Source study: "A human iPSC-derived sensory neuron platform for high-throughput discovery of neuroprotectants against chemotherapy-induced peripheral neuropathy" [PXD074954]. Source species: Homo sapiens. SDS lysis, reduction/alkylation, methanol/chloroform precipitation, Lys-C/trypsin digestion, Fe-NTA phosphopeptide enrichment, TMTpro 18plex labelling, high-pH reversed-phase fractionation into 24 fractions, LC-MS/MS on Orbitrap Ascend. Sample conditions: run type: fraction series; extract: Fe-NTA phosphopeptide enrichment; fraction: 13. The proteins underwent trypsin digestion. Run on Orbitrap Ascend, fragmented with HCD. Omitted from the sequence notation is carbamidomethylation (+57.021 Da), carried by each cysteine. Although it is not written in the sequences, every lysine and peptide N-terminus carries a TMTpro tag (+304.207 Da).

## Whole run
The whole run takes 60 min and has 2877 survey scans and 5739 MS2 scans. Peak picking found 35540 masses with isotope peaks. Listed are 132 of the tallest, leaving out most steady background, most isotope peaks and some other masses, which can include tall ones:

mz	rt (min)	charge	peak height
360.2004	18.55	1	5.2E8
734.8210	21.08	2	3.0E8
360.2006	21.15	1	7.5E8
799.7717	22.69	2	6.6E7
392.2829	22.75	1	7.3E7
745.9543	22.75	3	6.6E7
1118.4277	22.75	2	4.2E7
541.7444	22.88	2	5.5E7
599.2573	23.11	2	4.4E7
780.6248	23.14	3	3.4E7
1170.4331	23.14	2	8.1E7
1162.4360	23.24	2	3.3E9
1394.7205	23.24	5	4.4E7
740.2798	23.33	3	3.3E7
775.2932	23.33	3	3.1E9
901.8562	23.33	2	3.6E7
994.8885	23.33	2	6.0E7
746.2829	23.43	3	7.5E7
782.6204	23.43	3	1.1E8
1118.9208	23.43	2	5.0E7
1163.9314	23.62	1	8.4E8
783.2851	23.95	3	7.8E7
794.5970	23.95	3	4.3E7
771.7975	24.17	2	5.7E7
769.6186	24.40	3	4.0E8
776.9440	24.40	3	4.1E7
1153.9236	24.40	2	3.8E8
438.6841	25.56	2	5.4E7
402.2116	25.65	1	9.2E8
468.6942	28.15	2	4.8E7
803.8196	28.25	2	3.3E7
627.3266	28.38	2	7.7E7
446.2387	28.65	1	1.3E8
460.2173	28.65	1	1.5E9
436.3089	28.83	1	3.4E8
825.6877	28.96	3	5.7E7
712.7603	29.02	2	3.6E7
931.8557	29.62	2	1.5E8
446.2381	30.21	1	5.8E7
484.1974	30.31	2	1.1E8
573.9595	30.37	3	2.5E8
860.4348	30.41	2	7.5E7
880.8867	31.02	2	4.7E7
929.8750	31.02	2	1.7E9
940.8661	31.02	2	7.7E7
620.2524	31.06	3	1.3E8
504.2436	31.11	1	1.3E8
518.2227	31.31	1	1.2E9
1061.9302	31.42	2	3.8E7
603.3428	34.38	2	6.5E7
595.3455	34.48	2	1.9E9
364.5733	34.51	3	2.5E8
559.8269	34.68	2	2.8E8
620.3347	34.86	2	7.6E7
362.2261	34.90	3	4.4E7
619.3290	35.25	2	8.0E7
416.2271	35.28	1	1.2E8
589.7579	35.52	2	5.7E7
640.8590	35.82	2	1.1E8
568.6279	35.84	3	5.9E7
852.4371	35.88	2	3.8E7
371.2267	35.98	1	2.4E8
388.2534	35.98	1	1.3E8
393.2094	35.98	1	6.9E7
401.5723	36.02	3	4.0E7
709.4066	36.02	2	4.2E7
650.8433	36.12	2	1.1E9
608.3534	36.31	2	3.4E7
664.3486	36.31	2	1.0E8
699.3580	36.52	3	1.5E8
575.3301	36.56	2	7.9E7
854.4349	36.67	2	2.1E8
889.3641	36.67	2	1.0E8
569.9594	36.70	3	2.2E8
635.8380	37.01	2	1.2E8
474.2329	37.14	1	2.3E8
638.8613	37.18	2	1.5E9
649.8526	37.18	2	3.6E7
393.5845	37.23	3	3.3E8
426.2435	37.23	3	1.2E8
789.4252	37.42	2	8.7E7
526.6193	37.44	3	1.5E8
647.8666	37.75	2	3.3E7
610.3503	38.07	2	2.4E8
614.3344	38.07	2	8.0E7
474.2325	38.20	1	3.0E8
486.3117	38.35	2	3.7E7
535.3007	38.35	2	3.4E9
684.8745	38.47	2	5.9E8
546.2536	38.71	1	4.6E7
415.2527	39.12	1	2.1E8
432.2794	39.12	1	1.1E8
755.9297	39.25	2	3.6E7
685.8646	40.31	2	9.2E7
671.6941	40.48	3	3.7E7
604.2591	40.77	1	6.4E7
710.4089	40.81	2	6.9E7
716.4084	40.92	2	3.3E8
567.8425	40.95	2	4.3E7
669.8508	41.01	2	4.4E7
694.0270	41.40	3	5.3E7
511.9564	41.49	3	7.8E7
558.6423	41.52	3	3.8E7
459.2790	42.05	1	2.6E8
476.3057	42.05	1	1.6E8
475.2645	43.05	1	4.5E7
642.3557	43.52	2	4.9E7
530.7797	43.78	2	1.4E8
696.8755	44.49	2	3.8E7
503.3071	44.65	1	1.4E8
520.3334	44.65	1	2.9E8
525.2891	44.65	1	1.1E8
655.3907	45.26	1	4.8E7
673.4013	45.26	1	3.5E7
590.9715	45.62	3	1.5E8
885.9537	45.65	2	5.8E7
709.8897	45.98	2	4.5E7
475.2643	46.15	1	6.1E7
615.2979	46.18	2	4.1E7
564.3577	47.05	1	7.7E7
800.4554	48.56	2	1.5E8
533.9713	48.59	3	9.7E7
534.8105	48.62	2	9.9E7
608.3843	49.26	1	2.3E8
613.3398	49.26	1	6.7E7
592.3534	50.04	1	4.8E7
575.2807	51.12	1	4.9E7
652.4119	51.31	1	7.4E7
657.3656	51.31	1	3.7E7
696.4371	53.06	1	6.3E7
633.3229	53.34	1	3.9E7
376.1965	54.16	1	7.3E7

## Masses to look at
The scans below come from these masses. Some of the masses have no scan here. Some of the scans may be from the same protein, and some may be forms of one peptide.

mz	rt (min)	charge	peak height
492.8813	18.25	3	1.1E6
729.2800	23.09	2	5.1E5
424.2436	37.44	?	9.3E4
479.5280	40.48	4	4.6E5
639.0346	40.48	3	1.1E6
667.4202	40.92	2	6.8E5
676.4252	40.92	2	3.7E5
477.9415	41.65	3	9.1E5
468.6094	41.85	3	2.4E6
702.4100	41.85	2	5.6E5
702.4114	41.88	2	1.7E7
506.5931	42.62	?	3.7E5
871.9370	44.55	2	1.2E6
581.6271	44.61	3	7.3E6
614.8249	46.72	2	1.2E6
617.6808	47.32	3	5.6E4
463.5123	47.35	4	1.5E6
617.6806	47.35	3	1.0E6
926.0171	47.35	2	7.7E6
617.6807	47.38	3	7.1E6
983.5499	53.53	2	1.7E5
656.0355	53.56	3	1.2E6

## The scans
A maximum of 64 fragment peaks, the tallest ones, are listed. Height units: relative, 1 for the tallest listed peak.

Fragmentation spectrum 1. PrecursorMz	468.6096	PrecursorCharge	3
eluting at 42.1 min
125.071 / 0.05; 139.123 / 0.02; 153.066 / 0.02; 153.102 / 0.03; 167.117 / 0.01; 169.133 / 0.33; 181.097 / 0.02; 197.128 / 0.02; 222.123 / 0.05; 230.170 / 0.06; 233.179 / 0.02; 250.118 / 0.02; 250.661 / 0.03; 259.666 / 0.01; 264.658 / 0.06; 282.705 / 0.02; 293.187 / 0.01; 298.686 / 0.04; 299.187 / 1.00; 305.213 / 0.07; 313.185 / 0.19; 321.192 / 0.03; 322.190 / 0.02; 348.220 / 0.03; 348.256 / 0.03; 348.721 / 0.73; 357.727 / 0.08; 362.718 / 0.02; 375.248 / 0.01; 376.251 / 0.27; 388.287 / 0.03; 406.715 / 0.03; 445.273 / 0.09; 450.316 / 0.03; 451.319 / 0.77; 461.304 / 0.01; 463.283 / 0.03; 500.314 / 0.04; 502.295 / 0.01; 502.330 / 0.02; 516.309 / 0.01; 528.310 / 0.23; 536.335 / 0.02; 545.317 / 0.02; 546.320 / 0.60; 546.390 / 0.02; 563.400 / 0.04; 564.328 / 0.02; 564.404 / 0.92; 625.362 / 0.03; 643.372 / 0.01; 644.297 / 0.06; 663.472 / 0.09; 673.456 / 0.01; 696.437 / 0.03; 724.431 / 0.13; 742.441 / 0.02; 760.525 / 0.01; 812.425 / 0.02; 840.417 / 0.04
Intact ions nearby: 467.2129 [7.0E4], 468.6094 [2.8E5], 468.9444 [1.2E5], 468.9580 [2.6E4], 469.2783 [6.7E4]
Proposed peptide: AST[+79.9663]PVLK
Probability: 95%
Annotated peaks:
  564.404 y(2)
  451.319 y(1)
  546.320 b(3)-H3PO4
  169.133 internal-PV-CO
  376.251 b(1)
  445.273 b(2)-H2O
  663.472 y(3)
  305.213 cleaved tag
  644.297 b(3)
  840.417 b(5)
  348.256 a(1)
  463.283 b(2)
  812.425 a(5)
  282.705 y(2) 2+
  197.128 internal-PV
  546.390 y(2)-H2O
  742.441 b(5)-H3PO4
  643.372 b(4)-H3PO4
  760.525 y(4)

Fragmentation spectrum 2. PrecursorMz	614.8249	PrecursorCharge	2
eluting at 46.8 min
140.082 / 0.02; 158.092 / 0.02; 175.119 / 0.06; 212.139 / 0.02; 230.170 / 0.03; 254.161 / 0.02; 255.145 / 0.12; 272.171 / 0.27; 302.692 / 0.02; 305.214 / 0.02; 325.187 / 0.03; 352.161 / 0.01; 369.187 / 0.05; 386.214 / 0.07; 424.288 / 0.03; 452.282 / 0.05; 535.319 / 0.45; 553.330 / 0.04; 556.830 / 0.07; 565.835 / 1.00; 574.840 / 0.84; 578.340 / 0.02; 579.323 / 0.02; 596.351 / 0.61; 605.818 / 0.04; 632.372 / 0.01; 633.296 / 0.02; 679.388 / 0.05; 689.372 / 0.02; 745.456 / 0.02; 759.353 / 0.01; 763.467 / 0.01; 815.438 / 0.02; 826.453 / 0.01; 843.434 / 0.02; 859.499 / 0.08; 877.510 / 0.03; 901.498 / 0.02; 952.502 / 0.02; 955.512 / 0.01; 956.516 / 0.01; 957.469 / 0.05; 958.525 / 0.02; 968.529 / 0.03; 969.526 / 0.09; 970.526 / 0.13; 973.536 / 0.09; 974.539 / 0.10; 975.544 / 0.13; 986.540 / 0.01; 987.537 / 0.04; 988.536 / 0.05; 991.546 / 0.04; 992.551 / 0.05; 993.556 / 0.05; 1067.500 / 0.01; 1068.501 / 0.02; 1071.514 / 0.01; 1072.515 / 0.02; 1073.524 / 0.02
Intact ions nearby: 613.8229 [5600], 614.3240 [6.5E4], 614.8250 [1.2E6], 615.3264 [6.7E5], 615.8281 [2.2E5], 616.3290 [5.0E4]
Proposed peptide: FT[+79.9663]PLNPR
Probability: 99%
Annotated peaks:
  565.835 precursor-H3PO4 2+
  596.351 y(5)
  535.319 b(2)-H3PO4
  272.171 y(2)
  255.145 y(2)-NH3
  859.499 b(5)-H3PO4
  386.214 y(3)
  175.119 y(1)
  452.282 b(1)
  957.469 b(5)
  369.187 y(3)-NH3
  679.388 y(6)-H3PO4
  605.818 precursor-H2O 2+
  424.288 a(1)
  325.187 internal-PLN
  305.214 cleaved tag
  158.092 y(1)-NH3
  843.434 b(4)
  579.323 y(5)-NH3
  745.456 b(4)-H3PO4
  633.296 b(2)
  815.438 a(4)
  254.161 y(2)-H2O
  632.372 b(3)-H3PO4
  759.353 y(6)-H2O

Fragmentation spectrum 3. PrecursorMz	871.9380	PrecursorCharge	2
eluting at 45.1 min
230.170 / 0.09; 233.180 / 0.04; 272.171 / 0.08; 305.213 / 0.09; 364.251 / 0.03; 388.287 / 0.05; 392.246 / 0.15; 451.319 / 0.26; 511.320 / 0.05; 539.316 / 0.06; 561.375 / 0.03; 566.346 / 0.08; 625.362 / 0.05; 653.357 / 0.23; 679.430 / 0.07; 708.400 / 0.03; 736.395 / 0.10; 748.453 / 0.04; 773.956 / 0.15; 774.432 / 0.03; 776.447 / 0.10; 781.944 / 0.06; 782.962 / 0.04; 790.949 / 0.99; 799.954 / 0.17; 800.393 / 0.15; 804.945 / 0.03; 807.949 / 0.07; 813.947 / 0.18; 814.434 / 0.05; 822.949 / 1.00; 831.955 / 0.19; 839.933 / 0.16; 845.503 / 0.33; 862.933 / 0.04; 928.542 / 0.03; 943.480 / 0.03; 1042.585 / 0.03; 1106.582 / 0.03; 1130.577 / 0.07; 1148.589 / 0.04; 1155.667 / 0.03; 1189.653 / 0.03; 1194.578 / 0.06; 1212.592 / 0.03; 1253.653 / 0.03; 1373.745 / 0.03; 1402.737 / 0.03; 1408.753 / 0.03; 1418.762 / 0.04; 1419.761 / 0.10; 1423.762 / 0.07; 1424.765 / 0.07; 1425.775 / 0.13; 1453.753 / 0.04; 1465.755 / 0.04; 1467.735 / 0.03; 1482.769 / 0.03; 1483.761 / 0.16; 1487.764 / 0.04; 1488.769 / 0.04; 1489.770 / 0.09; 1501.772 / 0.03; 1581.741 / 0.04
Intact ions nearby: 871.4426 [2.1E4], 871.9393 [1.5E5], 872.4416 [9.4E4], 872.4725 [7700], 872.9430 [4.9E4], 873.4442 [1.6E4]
Proposed peptide: SFNM[+15.9949]PS[+79.9663]LDK
Probability: 99%
Annotated peaks:
  822.949 precursor-H3PO4 2+
  845.503 y(5)-H3PO4
  451.319 y(1)
  653.357 b(3)
  839.933 precursor-CH4SO 2+
  392.246 b(1)
  800.393 b(4)
  736.395 b(4)-CH4SO
  305.213 cleaved tag
  566.346 y(2)
  679.430 y(3)
  1194.578 b(8)-H3PO4
  539.316 b(2)
  511.320 a(2)
  625.362 a(3)
  748.453 y(4)-H3PO4
  862.933 precursor-H2O 2+
  1253.653 y(8)-H3PO4
  364.251 a(1)
  943.480 y(5)
  1106.582 y(7)-H3PO4

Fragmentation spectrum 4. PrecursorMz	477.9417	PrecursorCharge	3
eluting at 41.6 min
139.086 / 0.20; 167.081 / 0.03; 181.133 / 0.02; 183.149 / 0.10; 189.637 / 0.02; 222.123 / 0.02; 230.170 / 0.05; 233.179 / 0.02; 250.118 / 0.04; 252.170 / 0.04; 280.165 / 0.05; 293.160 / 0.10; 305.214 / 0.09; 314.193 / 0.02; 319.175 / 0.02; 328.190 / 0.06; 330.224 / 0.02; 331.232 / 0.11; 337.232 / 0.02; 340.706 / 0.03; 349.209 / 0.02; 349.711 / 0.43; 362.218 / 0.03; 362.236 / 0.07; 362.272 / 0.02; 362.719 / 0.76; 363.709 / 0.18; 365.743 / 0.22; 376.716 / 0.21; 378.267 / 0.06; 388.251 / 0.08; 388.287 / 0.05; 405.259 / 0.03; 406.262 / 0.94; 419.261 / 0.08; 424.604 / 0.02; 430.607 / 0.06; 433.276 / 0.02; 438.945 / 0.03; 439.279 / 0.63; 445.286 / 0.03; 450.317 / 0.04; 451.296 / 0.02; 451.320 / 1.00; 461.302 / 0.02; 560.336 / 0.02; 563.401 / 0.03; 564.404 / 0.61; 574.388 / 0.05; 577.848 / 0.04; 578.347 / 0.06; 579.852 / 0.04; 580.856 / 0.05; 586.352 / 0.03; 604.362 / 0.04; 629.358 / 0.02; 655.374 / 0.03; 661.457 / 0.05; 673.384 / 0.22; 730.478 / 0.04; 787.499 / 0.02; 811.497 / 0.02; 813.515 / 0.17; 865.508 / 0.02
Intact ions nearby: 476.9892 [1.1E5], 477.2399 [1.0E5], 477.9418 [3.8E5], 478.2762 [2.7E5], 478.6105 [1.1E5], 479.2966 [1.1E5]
Proposed peptide: TPTS[+79.9663]PIK
Probability: 65%
Close rivals: TPTS[+79.9663]PLK (confidence 30%)
Leucine and isoleucine cannot be told apart here.
Annotated peaks for the leading candidate:
  451.320 y(1)
  406.262 b(1)
  564.404 y(2)
  365.743 y(4)-H3PO4 2+
  673.384 b(4)-H3PO4
  331.232 y(3) 2+
  305.214 cleaved tag
  378.267 a(1)
  661.457 y(3)
  730.478 y(4)-H3PO4
  604.362 b(3)
  445.286 precursor-H3PO4 3+
  586.352 b(3)-H2O

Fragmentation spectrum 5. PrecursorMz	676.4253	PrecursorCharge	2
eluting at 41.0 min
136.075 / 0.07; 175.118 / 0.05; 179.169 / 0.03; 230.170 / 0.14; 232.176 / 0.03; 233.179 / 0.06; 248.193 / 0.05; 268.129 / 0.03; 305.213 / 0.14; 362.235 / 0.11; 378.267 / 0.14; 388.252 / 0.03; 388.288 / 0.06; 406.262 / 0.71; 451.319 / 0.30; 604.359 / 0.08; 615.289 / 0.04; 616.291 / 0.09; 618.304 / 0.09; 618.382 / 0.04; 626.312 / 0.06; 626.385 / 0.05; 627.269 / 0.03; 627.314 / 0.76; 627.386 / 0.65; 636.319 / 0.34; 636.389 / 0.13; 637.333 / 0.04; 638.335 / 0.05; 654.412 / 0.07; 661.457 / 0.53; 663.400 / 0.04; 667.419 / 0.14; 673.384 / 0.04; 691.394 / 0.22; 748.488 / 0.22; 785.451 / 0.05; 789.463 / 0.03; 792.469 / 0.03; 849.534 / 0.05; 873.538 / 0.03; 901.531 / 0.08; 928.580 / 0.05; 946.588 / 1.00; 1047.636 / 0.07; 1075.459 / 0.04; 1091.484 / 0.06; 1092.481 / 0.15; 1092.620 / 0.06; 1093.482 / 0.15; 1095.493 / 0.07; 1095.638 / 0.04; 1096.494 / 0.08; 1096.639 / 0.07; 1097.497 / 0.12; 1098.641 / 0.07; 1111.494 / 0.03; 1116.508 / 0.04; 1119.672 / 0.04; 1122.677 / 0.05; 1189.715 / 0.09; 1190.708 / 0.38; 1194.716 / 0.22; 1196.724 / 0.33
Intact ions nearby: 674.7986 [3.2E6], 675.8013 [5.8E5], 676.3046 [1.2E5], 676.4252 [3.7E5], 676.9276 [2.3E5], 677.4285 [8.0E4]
Proposed peptide: TPTSPIK
Probability: 55%
Close rivals: TPTSPLK (confidence 25%)
Leucine and isoleucine cannot be told apart here.
Annotated peaks for the leading candidate:
  946.588 y(6)
  406.262 b(1)
  661.457 y(3)
  451.319 y(1)
  748.488 y(4)
  691.394 b(4)
  305.213 cleaved tag
  667.419 precursor-H2O 2+
  378.267 a(1)
  604.359 b(3)
  901.531 b(6)
  928.580 y(6)-H2O
  849.534 y(5)
  673.384 b(4)-H2O
  663.400 a(4)
  873.538 a(6)

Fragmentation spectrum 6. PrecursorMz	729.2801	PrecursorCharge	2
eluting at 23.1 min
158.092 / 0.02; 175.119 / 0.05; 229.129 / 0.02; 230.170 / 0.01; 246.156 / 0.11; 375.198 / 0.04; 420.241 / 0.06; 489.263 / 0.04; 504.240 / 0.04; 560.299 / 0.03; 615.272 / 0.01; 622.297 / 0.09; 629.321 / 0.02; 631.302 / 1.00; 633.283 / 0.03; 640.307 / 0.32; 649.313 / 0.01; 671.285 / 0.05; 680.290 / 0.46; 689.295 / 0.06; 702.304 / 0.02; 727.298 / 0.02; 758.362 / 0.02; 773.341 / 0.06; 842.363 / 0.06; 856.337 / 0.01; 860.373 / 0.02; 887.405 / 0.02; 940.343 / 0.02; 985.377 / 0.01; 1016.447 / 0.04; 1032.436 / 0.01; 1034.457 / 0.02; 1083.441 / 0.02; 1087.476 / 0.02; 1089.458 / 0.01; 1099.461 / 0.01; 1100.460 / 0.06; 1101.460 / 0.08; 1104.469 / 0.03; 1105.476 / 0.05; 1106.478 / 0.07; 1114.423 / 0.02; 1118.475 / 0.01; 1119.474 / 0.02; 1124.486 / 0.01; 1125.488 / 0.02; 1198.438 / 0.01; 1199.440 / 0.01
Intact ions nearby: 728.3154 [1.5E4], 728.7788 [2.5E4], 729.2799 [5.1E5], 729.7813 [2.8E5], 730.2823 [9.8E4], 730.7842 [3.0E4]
Proposed peptide: DS[+79.9663]AS[+79.9663]EEEAR
Probability: 99%
Annotated peaks:
  680.290 precursor-H3PO4 2+
  246.156 y(2)
  420.241 b(1)
  773.341 y(7)-H3PO4
  175.119 y(1)
  489.263 b(2)-H3PO4
  375.198 y(3)
  504.240 y(4)
  633.283 y(5)
  560.299 b(3)-H3PO4
  1114.423 b(7)-H3PO4
  702.304 y(6)-H3PO4
  940.343 y(8)-H3PO4
  229.129 y(2)-NH3
  727.298 b(4)-H3PO4
  158.092 y(1)-NH3
  985.377 b(6)-H3PO4
  856.337 b(5)-H3PO4
  615.272 y(5)-H2O

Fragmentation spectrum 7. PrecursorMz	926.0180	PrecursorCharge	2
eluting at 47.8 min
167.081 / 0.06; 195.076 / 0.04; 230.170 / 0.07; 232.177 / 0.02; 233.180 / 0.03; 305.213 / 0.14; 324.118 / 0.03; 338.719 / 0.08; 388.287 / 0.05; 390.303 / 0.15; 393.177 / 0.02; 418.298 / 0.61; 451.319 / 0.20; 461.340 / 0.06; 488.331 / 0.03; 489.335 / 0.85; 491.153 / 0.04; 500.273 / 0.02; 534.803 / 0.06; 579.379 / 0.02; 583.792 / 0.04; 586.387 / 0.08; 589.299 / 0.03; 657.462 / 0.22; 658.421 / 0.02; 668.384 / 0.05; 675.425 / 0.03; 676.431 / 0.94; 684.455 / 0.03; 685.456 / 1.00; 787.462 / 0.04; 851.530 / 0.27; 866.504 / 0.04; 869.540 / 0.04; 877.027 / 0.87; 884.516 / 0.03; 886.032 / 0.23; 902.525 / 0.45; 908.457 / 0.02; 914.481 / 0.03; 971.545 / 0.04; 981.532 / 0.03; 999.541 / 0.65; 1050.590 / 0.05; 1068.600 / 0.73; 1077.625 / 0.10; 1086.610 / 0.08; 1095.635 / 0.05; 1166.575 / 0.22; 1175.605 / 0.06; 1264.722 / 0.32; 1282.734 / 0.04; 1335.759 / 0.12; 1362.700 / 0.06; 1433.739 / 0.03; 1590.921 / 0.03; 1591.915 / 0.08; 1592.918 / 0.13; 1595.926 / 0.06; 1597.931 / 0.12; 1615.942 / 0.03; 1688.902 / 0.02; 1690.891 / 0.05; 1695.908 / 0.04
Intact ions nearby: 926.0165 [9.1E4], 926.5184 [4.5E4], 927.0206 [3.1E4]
Proposed peptide: LAPVPS[+79.9663]PEPQK
Probability: 99%
Annotated peaks:
  685.456 b(4)
  676.431 y(3)
  877.027 precursor-H3PO4 2+
  489.335 b(2)
  1068.600 y(7)-H3PO4
  418.298 b(1)
  902.525 y(5)
  1264.722 y(9)-H3PO4
  851.530 b(6)-H3PO4
  657.462 a(4)
  1166.575 y(7)
  451.319 y(1)
  390.303 a(1)
  305.213 cleaved tag
  1335.759 y(10)-H3PO4
  1077.625 b(8)-H3PO4
  586.387 b(3)
  1362.700 y(9)
  1175.605 b(8)
  534.803 y(7)-H3PO4 2+
  461.340 a(2)
  668.384 y(10)-H3PO4 2+
  583.792 y(7) 2+
  787.462 y(4)-H2O
  491.153 internal-PS[+79.9663]PE
  971.545 y(6)-H3PO4
  884.516 y(5)-H2O
  1433.739 y(10)
  579.379 y(2)
  658.421 y(3)-H2O

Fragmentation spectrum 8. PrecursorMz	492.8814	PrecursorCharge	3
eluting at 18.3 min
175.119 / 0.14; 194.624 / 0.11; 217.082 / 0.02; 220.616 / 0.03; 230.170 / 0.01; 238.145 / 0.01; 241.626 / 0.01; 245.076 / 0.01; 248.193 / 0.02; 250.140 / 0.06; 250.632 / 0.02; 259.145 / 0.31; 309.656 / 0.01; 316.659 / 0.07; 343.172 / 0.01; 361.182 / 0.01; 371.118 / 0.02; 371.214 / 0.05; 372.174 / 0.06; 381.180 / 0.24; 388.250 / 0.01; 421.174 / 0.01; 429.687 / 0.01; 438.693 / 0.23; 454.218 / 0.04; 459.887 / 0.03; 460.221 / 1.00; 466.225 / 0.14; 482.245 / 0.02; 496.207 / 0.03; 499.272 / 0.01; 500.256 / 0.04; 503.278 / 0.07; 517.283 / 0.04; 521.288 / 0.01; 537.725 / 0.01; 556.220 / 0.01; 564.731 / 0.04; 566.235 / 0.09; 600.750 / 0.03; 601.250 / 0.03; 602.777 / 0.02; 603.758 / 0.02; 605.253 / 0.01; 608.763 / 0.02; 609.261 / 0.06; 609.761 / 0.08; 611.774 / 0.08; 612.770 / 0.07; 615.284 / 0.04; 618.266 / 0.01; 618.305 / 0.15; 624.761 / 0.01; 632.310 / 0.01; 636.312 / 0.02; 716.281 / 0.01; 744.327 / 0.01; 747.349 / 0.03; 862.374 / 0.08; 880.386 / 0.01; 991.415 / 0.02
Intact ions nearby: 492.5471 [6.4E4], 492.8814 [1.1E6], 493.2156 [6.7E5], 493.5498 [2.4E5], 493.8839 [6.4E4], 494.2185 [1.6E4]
Proposed peptide: T[+79.9663]DDEDEGRR
Probability: 99%
Annotated peaks:
  460.221 precursor-H3PO4 3+
  259.145 y(4) 2+
  381.180 y(6) 2+
  438.693 y(7) 2+
  618.305 b(3)-H3PO4
  175.119 y(1)
  194.624 y(3) 2+
  862.374 b(5)-H3PO4
  316.659 y(5) 2+
  503.278 b(2)-H3PO4
  250.140 y(4)-H2O 2+
  372.174 y(6)-H2O 2+
  371.214 y(3)-NH3
  615.284 y(5)-NH3
  500.256 y(4)-NH3
  517.283 y(4)
  601.250 b(2)
  747.349 b(4)-H3PO4
  496.207 y(8) 2+
  217.082 internal-DE-CO
  602.777 b(8)-H3PO4 2+
  250.632 y(4)-NH3 2+
  632.310 y(5)
  716.281 b(3)
  343.172 internal-EGR
  245.076 internal-DE
  429.687 y(7)-H2O 2+
  499.272 y(4)-H2O
  744.327 y(6)-NH3

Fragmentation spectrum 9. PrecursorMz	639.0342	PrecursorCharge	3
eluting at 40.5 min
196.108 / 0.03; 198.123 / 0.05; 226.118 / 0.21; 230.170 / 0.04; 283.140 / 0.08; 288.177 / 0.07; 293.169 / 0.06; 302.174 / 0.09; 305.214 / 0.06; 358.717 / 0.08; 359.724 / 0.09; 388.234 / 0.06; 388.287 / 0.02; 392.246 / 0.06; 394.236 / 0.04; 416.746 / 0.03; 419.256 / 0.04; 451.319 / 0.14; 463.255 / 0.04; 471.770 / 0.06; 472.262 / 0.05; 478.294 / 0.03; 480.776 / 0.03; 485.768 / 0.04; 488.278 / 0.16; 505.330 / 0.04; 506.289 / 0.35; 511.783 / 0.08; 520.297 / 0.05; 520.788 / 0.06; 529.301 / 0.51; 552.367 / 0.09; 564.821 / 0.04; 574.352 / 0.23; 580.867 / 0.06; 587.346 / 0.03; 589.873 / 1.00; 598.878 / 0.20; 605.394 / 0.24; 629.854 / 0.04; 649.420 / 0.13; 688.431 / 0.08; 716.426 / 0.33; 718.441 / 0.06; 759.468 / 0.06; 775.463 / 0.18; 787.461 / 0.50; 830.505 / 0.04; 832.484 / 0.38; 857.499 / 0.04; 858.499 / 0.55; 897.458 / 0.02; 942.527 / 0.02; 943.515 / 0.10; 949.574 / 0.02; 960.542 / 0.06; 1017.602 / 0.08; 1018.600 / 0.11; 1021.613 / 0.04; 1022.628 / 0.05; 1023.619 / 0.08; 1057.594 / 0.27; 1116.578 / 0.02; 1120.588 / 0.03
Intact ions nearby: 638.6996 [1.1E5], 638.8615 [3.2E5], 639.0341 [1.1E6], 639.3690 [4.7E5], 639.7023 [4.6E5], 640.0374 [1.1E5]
Proposed peptide: GGSPLAAPQGGS[-18.0106]PTK
Probability: 90%
Annotated peaks:
  858.499 b(7)
  529.301 y(8) 2+
  787.461 b(6)
  832.484 y(6)
  506.289 b(3)
  716.426 b(5)
  1057.594 y(8)
  226.118 internal-PQ
  775.463 y(5)
  488.278 b(3)-H2O
  451.319 y(1)
  649.420 y(3)
  943.515 y(7)-NH3
  359.724 y(4) 2+
  552.367 y(2)
  688.431 a(5)
  283.140 internal-PQG
  305.214 cleaved tag
  471.770 y(7)-H2O 2+
  718.441 y(4)
  388.234 y(5) 2+
  960.542 y(7)
  520.788 y(8)-NH3 2+
  759.468 a(6)
  520.297 y(8)-H2O 2+
  472.262 y(7)-NH3 2+
  198.123 internal-PQ-CO
  830.505 a(7)
  564.821 y(9) 2+
  419.256 b(2)
  416.746 y(6) 2+
  480.776 y(7) 2+
  478.294 a(3)
  942.527 y(7)-H2O

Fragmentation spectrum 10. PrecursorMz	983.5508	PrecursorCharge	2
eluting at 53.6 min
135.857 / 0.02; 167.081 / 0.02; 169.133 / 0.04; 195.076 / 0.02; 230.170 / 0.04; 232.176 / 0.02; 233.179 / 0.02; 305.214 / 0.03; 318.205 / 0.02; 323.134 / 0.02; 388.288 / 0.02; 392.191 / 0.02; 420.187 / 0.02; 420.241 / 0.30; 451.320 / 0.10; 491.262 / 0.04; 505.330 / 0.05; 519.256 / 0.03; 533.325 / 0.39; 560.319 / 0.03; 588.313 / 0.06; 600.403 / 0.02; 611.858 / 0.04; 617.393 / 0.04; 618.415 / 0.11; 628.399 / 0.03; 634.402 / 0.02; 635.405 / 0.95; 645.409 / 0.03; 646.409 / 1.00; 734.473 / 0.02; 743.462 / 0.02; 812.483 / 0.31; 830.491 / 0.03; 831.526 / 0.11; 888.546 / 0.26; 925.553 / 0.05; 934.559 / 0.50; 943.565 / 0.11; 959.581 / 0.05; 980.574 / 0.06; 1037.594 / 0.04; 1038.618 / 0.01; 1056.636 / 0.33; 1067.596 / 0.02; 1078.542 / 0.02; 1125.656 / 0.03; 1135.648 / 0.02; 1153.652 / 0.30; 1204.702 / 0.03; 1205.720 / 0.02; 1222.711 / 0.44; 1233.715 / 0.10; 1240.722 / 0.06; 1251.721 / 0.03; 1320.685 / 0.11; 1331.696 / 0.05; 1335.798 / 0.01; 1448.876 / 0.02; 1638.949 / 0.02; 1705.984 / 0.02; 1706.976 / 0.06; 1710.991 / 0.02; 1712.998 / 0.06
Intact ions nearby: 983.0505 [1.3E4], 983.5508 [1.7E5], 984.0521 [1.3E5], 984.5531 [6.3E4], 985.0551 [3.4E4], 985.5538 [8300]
Proposed peptide: DLLPS[+79.9663]PAGPVPSK
Probability: 99%
Annotated peaks:
  646.409 b(3)
  635.405 y(3)
  934.559 precursor-H3PO4 2+
  1222.711 y(10)-H3PO4
  533.325 b(2)
  1056.636 y(8)
  812.483 b(5)-H3PO4
  420.241 b(1)
  888.546 y(6)
  831.526 y(5)
  618.415 a(3)
  1320.685 y(10)
  451.320 y(1)
  1233.715 b(10)-H3PO4
  980.574 b(7)-H3PO4
  505.330 a(2)
  1331.696 b(10)
  959.581 y(7)
  611.858 y(10)-H3PO4 2+
  1037.594 b(8)-H3PO4
  617.393 y(3)-H2O
  1125.656 y(9)-H3PO4
  628.399 b(3)-H2O
  305.214 cleaved tag
  734.473 y(4)
  1078.542 b(7)
  743.462 b(4)
  1448.876 y(12)-H3PO4
  1335.798 y(11)-H3PO4
  1038.618 y(8)-H2O

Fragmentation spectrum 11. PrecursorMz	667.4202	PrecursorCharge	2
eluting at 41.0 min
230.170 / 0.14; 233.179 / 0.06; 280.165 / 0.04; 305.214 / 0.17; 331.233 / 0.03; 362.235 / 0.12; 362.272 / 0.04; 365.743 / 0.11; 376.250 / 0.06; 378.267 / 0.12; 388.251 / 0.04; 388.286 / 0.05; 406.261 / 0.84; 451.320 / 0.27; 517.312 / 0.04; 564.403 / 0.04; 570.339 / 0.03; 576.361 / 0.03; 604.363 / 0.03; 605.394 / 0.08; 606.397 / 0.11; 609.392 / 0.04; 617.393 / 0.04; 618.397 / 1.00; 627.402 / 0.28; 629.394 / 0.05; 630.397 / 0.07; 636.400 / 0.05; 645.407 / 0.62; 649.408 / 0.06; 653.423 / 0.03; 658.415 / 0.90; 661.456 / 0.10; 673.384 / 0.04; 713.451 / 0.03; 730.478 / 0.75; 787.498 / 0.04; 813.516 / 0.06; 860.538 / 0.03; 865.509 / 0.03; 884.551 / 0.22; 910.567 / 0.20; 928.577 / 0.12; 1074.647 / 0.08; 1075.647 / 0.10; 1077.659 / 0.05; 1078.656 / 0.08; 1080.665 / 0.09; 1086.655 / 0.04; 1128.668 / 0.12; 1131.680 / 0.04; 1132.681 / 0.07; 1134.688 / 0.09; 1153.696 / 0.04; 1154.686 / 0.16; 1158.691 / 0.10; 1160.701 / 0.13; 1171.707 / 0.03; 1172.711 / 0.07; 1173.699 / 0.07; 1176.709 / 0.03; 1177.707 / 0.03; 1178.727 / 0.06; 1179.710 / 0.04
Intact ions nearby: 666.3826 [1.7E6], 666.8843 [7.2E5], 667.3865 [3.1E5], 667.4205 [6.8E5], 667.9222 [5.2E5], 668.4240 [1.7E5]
Proposed peptide: TPTS[-18.0106]PLK
Probability: 45%
Close rivals: TPTS[-18.0106]PIK (confidence 45%)
Leucine and isoleucine cannot be told apart here.
Annotated peaks for the leading candidate:
  658.415 precursor-H2O 2+
  406.261 b(1)
  730.478 y(4)
  451.320 y(1)
  910.567 y(6)-H2O
  305.214 cleaved tag
  928.577 y(6)
  378.267 a(1)
  365.743 y(4) 2+
  661.456 y(3)
  813.516 y(5)-H2O
  673.384 b(4)
  564.403 y(2)
  280.165 internal-S[-18.0106]PL
  604.363 b(3)
  713.451 y(4)-NH3
  865.509 b(6)-H2O
  576.361 a(3)

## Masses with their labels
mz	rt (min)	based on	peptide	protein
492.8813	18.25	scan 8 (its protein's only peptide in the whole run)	T[+79.9663]DDEDEGRR	FARP1 (rests on one peptide)
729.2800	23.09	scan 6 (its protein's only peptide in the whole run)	DS[+79.9663]AS[+79.9663]EEEAR	LYAR (rests on one peptide)
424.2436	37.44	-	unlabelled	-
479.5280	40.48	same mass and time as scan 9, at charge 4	GGSPLAAPQGGS[-18.0106]PTK	CTNND2
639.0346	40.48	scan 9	GGSPLAAPQGGS[-18.0106]PTK	CTNND2
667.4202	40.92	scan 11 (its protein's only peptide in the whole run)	TPTS[-18.0106]PLK (I or L uncertain)	PPP1R12A (or a close relative) (rests on one peptide)
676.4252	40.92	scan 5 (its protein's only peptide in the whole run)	TPTSPIK (uncertain)	PPP1R12A (or a close relative), if the peptide is right (rests on one peptide)
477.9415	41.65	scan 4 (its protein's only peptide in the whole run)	TPTS[+79.9663]PIK (I or L uncertain)	PPP1R12A (or a close relative) (rests on one peptide)
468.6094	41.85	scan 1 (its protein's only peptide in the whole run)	AST[+79.9663]PVLK	TLE1 (rests on one peptide)
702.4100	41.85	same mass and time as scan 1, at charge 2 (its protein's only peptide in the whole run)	AST[+79.9663]PVLK	TLE1 (rests on one peptide)
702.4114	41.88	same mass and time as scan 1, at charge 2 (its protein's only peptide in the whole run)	AST[+79.9663]PVLK	TLE1 (rests on one peptide)
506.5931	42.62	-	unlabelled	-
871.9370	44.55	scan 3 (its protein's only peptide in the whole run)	SFNM[+15.9949]PS[+79.9663]LDK	MIA2 (or a close relative) (rests on one peptide)
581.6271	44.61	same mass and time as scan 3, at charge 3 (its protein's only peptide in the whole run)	SFNM[+15.9949]PS[+79.9663]LDK	MIA2 (or a close relative) (rests on one peptide)
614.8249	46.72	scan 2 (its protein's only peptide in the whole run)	FT[+79.9663]PLNPR	SPICE1 (rests on one peptide)
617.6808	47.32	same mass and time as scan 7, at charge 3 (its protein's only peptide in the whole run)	LAPVPS[+79.9663]PEPQK	CHAMP1 (rests on one peptide)
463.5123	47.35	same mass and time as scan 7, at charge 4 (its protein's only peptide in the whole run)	LAPVPS[+79.9663]PEPQK	CHAMP1 (rests on one peptide)
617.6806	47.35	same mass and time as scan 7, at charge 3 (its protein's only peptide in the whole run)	LAPVPS[+79.9663]PEPQK	CHAMP1 (rests on one peptide)
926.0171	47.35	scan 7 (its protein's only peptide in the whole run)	LAPVPS[+79.9663]PEPQK	CHAMP1 (rests on one peptide)
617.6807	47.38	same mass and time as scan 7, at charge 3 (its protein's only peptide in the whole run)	LAPVPS[+79.9663]PEPQK	CHAMP1 (rests on one peptide)
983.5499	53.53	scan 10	DLLPS[+79.9663]PAGPVPSK	AFF4
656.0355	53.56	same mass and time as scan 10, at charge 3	DLLPS[+79.9663]PAGPVPSK	AFF4

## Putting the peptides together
- Scans 4 and 11: 2 peptides of Protein phosphatase 1 regulatory subunit 12A (PPP1R12A, O14974). These scans cover residues 406-412 of its 1030 residues. Each could also come from a close relative. Scan 5 may belong here too.